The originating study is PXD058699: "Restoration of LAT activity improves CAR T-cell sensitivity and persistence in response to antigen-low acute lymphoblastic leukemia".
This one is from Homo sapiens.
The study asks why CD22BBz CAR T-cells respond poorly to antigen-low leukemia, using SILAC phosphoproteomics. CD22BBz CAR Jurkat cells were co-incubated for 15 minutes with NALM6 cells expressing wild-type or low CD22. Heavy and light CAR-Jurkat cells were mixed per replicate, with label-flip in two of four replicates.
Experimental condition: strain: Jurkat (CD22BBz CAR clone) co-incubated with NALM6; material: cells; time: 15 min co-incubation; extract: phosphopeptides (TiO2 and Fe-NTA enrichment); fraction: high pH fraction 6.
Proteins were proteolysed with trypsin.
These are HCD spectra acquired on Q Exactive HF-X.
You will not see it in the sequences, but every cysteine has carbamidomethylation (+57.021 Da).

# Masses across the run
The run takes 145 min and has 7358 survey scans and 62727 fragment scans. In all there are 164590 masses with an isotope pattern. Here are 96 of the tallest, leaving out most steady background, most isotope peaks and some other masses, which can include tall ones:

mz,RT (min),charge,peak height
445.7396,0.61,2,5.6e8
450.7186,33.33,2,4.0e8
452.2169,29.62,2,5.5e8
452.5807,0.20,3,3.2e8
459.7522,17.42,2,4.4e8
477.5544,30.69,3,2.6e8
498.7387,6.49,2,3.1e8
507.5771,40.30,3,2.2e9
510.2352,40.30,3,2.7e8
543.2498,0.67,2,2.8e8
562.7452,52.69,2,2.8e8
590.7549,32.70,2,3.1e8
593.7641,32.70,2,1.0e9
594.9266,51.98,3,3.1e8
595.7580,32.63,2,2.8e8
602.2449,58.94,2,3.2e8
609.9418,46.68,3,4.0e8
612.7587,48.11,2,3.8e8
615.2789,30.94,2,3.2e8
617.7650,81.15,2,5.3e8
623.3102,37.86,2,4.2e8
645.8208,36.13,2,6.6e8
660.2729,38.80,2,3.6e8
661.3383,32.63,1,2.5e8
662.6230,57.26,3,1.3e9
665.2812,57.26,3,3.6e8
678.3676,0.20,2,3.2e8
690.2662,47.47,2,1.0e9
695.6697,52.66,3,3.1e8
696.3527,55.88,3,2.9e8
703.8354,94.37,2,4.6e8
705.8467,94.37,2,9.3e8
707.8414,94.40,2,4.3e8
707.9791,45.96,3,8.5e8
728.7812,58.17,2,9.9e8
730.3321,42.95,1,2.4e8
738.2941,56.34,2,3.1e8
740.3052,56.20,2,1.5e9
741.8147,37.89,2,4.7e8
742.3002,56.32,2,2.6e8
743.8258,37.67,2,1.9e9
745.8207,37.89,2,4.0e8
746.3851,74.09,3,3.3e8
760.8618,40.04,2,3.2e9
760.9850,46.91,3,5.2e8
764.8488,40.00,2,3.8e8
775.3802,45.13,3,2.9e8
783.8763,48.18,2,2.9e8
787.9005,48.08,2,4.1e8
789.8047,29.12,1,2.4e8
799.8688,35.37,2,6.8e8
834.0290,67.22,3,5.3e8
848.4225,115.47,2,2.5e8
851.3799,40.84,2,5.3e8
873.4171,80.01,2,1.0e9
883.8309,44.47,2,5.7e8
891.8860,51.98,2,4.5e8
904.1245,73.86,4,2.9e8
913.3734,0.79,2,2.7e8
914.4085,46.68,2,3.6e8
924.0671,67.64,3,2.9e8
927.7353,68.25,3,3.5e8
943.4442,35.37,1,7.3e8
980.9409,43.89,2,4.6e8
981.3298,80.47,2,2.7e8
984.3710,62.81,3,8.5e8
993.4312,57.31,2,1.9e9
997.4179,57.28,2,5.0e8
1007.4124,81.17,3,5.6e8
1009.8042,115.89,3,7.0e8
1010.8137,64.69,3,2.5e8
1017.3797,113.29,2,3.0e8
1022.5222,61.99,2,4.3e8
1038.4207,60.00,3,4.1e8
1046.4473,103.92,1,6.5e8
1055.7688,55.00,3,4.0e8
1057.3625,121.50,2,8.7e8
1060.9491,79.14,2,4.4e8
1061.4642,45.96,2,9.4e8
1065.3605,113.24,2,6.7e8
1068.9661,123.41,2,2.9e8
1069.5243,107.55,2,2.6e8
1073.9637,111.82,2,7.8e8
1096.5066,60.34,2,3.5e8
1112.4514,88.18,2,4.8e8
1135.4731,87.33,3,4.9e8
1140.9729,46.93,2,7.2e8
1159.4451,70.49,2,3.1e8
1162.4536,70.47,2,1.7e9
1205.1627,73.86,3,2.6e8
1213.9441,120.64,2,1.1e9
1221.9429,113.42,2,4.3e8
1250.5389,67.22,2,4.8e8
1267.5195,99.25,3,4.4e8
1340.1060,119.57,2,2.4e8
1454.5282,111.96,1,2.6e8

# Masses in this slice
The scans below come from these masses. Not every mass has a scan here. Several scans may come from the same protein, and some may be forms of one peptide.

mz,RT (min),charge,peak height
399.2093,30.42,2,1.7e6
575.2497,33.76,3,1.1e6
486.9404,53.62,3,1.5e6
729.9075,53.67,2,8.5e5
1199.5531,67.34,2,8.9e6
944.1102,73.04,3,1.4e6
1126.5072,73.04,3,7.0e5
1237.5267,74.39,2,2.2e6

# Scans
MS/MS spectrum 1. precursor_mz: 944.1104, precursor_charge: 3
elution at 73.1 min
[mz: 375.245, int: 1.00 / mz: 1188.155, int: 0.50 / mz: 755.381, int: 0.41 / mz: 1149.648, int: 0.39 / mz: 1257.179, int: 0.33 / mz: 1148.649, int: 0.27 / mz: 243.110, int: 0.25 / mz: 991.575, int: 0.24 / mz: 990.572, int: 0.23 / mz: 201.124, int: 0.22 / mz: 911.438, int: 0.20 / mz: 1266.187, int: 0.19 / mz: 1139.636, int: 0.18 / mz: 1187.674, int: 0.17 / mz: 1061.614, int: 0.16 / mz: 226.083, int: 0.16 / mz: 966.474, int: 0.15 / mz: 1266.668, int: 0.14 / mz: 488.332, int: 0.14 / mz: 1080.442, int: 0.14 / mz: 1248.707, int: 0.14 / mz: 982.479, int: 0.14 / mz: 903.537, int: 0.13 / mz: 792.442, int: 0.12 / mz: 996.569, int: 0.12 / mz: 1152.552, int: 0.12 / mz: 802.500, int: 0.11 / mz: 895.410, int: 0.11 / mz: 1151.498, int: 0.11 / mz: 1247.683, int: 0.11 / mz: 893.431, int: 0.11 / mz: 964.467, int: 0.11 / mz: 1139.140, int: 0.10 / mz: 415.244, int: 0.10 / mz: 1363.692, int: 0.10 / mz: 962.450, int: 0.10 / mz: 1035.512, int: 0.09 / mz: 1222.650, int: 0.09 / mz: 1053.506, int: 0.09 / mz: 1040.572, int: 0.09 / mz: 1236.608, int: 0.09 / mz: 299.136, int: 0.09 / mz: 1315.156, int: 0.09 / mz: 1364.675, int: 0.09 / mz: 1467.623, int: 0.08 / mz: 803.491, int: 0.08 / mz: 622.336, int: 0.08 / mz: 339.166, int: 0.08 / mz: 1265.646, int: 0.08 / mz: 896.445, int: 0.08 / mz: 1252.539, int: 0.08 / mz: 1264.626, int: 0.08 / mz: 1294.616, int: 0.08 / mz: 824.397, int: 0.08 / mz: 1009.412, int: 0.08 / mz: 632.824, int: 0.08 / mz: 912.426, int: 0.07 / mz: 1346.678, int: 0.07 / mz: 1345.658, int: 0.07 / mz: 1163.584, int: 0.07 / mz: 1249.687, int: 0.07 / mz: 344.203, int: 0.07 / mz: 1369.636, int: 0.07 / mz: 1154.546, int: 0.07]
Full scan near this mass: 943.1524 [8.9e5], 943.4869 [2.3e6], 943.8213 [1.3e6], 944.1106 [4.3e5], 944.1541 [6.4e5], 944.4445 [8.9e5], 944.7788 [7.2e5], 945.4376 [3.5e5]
Identified fragments:
344.203 → y2
415.244 → y3
755.381 → y6
1009.412 → y8
1080.442 → y9
1151.498 → y10
1252.539 → y11
1467.623 → y13
1294.616 → y24^2
243.110 → b2
964.467 → b9
1035.512 → b10
1163.584 → b11
1264.626 → b12
632.824 → b12^2
1363.692 → b13
824.397 → y7-H3PO4
982.479 → y9-H3PO4
1053.506 → y10-H3PO4
1154.546 → y11-H3PO4
1369.636 → y13-H3PO4
226.083 → b2-NH3
1346.678 → b13-NH3
911.438 → p-H3PO4^3
ID: NQTALDALHAQTVSQTAASS[+79.9663]PQDAYR[+6.0201] (prob. 95%)

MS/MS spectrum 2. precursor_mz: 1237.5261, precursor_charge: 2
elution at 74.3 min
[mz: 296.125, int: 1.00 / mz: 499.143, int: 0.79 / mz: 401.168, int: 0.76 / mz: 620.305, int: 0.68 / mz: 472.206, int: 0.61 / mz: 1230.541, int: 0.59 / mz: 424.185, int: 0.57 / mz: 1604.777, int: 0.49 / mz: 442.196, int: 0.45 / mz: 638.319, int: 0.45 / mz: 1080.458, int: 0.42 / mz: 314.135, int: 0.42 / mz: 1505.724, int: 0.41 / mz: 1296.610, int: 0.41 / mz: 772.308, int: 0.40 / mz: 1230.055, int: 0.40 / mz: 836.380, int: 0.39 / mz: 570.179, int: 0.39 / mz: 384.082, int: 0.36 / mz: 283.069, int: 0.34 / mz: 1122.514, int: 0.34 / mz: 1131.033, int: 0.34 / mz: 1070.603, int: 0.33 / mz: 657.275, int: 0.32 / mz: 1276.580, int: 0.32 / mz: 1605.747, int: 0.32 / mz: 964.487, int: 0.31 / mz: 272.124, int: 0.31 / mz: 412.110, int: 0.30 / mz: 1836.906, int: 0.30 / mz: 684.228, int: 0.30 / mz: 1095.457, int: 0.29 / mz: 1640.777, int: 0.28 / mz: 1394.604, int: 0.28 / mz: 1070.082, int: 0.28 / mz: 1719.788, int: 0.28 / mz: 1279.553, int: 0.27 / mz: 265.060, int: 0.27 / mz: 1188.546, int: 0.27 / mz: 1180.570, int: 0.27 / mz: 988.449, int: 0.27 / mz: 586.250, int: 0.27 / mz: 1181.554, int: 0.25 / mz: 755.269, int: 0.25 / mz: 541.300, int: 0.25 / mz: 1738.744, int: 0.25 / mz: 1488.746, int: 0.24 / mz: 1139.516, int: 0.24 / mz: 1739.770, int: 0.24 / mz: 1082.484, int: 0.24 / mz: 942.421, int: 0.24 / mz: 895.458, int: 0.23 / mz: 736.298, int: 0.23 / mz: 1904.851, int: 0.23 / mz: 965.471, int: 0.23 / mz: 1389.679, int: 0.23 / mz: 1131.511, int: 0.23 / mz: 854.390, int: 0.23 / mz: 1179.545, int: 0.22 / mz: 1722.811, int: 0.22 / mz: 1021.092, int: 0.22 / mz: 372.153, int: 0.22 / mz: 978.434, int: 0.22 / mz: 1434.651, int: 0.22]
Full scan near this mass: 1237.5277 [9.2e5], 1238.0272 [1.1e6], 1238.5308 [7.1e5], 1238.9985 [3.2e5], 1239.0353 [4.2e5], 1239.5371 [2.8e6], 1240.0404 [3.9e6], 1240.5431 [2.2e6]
Identified fragments:
283.069 → y2
412.110 → y3
499.143 → y4
570.179 → y5
684.228 → y6
755.269 → y7
1394.604 → y14
1738.744 → y17
272.124 → b3
736.298 → b7
1080.458 → b10
1276.580 → b12
1434.651 → b14
1604.777 → b16
1719.788 → b17
1904.851 → b19
988.449 → b20^2
265.060 → y2-H2O
314.135 → y3-H3PO4
401.168 → y4-H3PO4
472.206 → y5-H3PO4
586.250 → y6-H3PO4
657.275 → y7-H3PO4
772.308 → y8-H3PO4
942.421 → y10-H3PO4
1296.610 → y14-H3PO4
1640.777 → y17-H3PO4
1836.906 → y19-H3PO4
442.196 → b5-H3PO4
638.319 → b7-H3PO4
854.390 → b9-H3PO4
1188.546 → p-H3PO4^2
372.153 → int DANA
384.082 → int DST[+79.9663]
541.300 → int PVSEK
ID: VGDST[+79.9663]PVSEKPVSAAVDANASES[+79.9663]P (prob. 55%); alternatively VGDS[+79.9663]TPVSEKPVSAAVDANASES[+79.9663]P (prob. 40%)
Positional isomers that this scan does not fully resolve.

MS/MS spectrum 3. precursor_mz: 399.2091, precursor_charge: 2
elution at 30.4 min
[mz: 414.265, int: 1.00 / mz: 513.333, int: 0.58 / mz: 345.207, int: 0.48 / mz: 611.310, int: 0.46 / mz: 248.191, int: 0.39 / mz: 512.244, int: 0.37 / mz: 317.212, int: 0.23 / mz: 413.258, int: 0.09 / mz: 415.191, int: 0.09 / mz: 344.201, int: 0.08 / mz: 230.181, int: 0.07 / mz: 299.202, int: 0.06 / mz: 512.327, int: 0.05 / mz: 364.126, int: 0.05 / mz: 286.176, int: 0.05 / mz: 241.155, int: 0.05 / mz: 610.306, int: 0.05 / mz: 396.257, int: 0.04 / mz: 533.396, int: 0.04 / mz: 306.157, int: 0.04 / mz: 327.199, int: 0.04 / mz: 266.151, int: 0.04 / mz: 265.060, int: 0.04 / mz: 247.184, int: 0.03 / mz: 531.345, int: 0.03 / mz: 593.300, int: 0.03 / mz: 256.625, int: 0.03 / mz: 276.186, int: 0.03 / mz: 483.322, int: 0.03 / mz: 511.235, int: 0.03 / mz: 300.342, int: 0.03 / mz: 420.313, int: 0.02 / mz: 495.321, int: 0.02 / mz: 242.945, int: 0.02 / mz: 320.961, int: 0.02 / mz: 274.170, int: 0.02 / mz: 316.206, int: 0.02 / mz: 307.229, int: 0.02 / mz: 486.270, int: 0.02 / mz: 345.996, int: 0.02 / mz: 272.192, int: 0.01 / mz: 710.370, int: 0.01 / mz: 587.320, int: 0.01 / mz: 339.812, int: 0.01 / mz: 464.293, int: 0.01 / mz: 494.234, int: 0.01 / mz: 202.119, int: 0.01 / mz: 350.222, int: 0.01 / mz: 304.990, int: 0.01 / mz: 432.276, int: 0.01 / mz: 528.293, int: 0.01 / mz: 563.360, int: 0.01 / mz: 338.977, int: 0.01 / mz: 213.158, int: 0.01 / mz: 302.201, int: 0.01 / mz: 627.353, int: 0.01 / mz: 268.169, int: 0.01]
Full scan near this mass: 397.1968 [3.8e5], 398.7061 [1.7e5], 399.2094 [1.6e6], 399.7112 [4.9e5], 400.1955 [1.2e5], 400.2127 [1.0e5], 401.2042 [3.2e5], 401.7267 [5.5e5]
Identified fragments:
248.191 → y2
415.191 → y3
512.244 → y4
256.625 → y4^2
286.176 → b3
230.181 → y2-H2O
317.212 → y3-H3PO4
414.265 → y4-H3PO4
494.234 → y4-H2O
268.169 → b3-H2O
350.222 → p-H3PO4^2
265.060 → int PS[+79.9663]
ID: TLAPS[+79.9663]PK[+4.0251] (prob. 90%)

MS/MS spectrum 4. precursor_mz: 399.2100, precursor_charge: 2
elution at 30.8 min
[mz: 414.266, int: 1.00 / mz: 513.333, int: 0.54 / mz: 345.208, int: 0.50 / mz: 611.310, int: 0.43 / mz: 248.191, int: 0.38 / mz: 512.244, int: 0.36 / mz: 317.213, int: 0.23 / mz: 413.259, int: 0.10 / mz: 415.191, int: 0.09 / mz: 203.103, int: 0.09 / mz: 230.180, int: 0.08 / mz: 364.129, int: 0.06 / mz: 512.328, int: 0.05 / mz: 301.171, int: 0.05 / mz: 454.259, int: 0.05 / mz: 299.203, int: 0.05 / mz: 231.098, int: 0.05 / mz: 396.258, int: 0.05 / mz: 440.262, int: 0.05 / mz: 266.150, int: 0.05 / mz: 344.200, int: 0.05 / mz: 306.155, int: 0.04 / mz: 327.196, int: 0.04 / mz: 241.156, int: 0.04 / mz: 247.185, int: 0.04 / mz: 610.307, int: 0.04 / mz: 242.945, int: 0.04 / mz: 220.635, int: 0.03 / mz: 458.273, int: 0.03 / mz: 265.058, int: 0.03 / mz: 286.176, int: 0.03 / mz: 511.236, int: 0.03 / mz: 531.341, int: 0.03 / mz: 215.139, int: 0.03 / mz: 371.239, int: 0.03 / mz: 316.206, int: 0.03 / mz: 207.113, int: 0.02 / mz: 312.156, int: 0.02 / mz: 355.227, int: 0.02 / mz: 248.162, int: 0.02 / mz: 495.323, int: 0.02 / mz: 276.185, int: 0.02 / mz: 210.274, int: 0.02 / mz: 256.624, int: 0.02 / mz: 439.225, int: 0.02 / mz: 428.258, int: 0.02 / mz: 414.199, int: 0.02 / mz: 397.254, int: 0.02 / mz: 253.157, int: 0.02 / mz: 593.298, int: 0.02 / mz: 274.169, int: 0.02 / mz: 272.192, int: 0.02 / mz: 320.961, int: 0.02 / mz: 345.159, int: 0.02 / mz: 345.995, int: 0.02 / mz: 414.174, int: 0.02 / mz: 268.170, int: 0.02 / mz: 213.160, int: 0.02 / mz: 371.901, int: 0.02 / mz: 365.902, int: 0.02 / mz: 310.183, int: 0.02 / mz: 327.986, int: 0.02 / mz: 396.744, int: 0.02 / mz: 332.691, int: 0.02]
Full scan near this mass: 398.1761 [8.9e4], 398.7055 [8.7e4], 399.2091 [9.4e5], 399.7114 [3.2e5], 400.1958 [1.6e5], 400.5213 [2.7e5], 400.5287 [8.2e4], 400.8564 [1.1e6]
The same precursor as scan 3 and at about the same time. Recurring here: scan 3's b3, y2, y3, y4 and y4^2.
Identified fragments:
248.191 → y2
415.191 → y3
512.244 → y4
256.624 → y4^2
215.139 → b2
286.176 → b3
230.180 → y2-H2O
317.213 → y3-H3PO4
414.266 → y4-H3PO4
268.170 → b3-H2O
265.058 → int PS[+79.9663]
ID: TLAPS[+79.9663]PK[+4.0251] (prob. 95%)

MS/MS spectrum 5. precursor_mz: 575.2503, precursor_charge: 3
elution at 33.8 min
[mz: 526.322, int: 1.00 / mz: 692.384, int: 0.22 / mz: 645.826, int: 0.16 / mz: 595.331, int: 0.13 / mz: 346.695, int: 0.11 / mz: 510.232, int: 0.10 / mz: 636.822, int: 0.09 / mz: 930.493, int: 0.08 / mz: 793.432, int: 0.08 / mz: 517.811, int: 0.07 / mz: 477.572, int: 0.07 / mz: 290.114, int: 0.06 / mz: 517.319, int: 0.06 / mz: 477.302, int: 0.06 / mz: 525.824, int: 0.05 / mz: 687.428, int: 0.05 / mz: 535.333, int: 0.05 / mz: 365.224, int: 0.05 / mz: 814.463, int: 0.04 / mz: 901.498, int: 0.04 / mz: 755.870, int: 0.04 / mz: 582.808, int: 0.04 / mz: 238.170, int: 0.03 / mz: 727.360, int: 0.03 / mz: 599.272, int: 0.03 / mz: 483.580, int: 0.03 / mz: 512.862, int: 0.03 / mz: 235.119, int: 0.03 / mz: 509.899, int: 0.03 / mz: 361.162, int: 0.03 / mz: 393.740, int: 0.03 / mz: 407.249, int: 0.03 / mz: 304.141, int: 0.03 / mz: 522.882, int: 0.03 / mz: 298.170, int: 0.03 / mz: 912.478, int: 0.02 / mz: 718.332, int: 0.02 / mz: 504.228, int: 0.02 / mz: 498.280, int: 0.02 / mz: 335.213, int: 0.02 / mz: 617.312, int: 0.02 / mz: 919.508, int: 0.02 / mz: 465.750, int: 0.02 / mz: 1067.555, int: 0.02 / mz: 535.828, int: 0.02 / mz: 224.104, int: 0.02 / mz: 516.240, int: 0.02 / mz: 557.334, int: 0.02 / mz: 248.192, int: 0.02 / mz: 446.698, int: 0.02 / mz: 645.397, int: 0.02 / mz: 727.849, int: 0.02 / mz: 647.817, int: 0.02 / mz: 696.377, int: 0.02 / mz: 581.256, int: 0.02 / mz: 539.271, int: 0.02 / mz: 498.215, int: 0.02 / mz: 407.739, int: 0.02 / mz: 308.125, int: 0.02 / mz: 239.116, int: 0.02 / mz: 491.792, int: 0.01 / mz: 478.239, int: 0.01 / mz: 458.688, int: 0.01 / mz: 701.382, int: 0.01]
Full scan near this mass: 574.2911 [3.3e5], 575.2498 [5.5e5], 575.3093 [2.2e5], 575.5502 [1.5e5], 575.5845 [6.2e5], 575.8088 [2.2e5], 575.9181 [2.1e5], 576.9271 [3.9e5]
Identified fragments:
335.213 → y3
498.280 → y4
595.331 → y5
298.170 → y5^2
692.384 → y6
346.695 → y6^2
793.432 → y7
930.493 → y8
465.750 → y8^2
1067.555 → y9
582.808 → y10^2
912.478 → y8-H2O
617.312 → y11-H3PO4^2
645.826 → y12-H3PO4^2
727.360 → y13-H3PO4^2
755.870 → y14-H3PO4^2
308.125 → a3
ID: DGYGS[+79.9663]PHHTPPYGPR[+6.0201] (prob. 99%)

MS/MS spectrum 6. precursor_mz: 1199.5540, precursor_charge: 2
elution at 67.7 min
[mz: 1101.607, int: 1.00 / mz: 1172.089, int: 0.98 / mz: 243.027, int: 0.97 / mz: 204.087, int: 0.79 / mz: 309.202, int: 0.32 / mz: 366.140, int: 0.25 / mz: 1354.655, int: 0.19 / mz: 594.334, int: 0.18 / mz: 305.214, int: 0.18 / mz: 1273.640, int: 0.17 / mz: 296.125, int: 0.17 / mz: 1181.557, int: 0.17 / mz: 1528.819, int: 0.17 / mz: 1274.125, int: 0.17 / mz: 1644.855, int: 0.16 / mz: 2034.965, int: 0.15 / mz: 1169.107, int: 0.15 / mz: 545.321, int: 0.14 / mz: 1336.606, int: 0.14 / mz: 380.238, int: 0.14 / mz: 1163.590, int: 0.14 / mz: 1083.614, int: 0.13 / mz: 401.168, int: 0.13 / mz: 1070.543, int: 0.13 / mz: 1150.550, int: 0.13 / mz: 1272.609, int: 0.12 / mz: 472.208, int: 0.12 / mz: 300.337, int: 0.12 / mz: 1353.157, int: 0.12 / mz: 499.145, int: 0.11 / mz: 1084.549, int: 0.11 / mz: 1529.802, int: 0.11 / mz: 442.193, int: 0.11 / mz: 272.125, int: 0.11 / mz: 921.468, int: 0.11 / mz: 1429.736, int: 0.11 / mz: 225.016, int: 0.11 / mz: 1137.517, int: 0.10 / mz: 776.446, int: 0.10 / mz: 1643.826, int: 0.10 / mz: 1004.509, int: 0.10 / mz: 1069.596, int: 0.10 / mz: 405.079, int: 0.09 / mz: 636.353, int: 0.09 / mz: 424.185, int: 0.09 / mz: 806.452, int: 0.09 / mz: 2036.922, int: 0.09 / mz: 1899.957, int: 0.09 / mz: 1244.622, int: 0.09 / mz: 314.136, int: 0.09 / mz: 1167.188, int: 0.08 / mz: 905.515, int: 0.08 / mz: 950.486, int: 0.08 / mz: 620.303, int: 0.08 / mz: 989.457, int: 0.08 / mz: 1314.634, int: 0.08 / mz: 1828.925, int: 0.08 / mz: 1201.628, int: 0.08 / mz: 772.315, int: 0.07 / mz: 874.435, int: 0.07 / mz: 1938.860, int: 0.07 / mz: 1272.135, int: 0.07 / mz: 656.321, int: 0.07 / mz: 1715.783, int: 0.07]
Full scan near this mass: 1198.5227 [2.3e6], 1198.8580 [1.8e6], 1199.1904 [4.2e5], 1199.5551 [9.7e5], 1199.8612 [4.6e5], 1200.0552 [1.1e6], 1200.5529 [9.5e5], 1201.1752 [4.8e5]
Identified fragments:
499.145 → y4
272.125 → b3
656.321 → b7
1004.509 → b10
1429.736 → b15
1528.819 → b16
1643.826 → b17
1828.925 → b19
1899.957 → b20
950.486 → b20^2
314.136 → y3-H3PO4
401.168 → y4-H3PO4
472.208 → y5-H3PO4
772.315 → y8-H3PO4
442.193 → b5-H2O
1084.549 → b11-NH3
1150.550 → p-H3PO4^2
ID: VGDSTPVSEK[+4.0251]PVSAAVDANASES[+79.9663]P (prob. 50%); alternatively VGDSTPVSEK[+4.0251]PVSAAVDANAS[+79.9663]ESP (prob. 40%)
Positional isomers that this scan does not fully resolve.

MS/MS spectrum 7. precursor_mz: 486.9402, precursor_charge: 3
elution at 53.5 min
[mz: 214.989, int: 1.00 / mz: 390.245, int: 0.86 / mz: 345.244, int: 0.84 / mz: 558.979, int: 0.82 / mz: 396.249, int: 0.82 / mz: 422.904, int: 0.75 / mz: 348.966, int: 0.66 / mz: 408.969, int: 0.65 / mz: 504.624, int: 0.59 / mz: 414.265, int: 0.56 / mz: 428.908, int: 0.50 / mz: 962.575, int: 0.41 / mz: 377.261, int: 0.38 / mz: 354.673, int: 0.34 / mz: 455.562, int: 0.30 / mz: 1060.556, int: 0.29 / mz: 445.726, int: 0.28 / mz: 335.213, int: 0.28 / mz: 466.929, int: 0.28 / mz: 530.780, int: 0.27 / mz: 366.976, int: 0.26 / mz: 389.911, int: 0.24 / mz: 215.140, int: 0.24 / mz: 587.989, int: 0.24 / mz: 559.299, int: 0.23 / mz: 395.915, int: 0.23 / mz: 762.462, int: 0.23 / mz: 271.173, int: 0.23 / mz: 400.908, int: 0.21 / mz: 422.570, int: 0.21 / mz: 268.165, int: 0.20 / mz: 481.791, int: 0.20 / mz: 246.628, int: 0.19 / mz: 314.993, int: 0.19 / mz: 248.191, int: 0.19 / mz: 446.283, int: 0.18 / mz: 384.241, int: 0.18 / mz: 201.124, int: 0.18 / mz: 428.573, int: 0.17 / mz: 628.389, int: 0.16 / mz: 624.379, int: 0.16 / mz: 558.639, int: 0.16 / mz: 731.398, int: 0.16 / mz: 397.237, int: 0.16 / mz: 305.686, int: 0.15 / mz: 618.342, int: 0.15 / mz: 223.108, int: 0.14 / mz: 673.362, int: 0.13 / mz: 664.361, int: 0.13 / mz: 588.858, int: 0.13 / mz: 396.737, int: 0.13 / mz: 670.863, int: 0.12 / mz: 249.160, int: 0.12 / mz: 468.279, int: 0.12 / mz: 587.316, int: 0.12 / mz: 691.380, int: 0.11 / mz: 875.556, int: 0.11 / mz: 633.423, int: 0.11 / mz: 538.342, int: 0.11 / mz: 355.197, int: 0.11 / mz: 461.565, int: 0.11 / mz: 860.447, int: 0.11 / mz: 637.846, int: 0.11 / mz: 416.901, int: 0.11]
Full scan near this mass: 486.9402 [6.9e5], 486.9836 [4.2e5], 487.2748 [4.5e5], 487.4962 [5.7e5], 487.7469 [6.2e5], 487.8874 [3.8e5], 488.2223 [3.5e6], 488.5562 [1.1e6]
Identified fragments:
248.191 → y2
345.244 → y3
731.398 → y6
860.447 → y7
1060.556 → y9
530.780 → y9^2
587.316 → y10^2
637.846 → y11^2
673.362 → y12^2
414.265 → y4-H3PO4
633.423 → y6-H3PO4
762.462 → y7-H3PO4
875.556 → y8-H3PO4
962.575 → y9-H3PO4
481.791 → y9-H3PO4^2
538.342 → y10-H3PO4^2
588.858 → y11-H3PO4^2
624.379 → y12-H3PO4^2
664.361 → y12-H2O^2
268.165 → b3-H2O
468.279 → b5-H2O
ID: IATISLESK[+4.0251]S[+79.9663]PPK[+4.0251] (prob. 90%); alternatively IATISLES[+79.9663]K[+4.0251]SPPK[+4.0251] (prob. 10%)
Positional isomers that this scan does not fully resolve.

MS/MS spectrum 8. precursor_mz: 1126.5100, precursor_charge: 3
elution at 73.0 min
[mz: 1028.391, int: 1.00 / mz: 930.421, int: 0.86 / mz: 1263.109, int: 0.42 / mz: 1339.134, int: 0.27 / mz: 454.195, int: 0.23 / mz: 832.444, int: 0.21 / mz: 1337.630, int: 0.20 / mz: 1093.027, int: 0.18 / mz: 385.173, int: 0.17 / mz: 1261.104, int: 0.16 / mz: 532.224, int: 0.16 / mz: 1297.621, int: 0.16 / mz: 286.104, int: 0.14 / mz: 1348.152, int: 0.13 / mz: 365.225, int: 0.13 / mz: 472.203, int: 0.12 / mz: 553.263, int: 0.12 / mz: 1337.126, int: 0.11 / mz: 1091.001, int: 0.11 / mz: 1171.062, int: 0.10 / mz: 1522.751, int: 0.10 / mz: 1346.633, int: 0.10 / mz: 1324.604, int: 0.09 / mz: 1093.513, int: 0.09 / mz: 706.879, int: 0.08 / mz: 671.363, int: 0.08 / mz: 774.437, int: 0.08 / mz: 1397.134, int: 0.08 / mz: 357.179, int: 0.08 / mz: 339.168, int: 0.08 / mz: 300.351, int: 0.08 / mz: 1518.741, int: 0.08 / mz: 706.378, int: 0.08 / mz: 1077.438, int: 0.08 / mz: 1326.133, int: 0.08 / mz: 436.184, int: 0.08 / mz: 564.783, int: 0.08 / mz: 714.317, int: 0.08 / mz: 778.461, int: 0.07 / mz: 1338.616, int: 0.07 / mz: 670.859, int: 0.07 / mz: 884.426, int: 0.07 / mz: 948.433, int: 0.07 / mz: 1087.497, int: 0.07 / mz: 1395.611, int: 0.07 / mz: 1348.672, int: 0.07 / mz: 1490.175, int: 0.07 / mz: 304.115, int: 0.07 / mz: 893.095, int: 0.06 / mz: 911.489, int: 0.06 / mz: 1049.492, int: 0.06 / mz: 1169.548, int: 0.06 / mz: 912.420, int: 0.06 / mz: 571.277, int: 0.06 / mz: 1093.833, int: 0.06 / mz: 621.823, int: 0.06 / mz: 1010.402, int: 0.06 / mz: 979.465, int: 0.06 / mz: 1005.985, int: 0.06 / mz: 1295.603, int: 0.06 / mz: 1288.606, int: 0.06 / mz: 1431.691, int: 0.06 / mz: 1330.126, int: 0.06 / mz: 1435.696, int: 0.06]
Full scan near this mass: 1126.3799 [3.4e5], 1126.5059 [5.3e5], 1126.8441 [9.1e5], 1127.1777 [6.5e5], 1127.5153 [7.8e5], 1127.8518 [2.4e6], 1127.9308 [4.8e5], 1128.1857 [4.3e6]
Identified fragments:
774.437 → y7
911.489 → y8
1431.691 → y13
1518.741 → y14
1091.001 → y22^2
1261.104 → y26^2
304.115 → b3
1295.603 → y27-H3PO4^2
286.104 → b3-H2O
385.173 → b4-H2O
472.203 → b5-H2O
571.277 → b6-H2O
1093.833 → p-H3PO4^3
ID: ESSVSVTS[+79.9663]PSGVSSSTSGGVSSTSNMHGSLLQEK (prob. 55%)

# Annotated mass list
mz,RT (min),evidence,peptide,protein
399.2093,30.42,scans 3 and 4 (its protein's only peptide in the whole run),TLAPS[+79.9663]PK[+4.0251],BUB1 (rests on one peptide)
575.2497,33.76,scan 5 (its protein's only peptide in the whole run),DGYGS[+79.9663]PHHTPPYGPR[+6.0201],MPLKIP (rests on one peptide)
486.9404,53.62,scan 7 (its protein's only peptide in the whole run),IATISLESK[+4.0251]S[+79.9663]PPK[+4.0251] (site uncertain),DOT1L (rests on one peptide)
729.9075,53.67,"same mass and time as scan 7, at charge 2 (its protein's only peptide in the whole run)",IATISLESK[+4.0251]S[+79.9663]PPK[+4.0251] (site uncertain),DOT1L (rests on one peptide)
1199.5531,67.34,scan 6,VGDSTPVSEK[+4.0251]PVSAAVDANASES[+79.9663]P (site uncertain),GORASP2
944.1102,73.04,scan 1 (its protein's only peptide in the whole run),NQTALDALHAQTVSQTAASS[+79.9663]PQDAYR[+6.0201],DOT1L (rests on one peptide)
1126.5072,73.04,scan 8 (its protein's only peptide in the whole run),ESSVSVTS[+79.9663]PSGVSSSTSGGVSSTSNMHGSLLQEK (uncertain),"NCOA3, if the peptide is right (rests on one peptide)"
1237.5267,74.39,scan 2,VGDST[+79.9663]PVSEKPVSAAVDANASES[+79.9663]P (site uncertain),GORASP2

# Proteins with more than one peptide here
- Scans 1 and 7: 2 peptides of Histone-lysine N-methyltransferase, H3 lysine-79 specific (DOT1L, Q8TEK3). These scans cover residues 429-454 and 1204-1216 of its 1537 residues.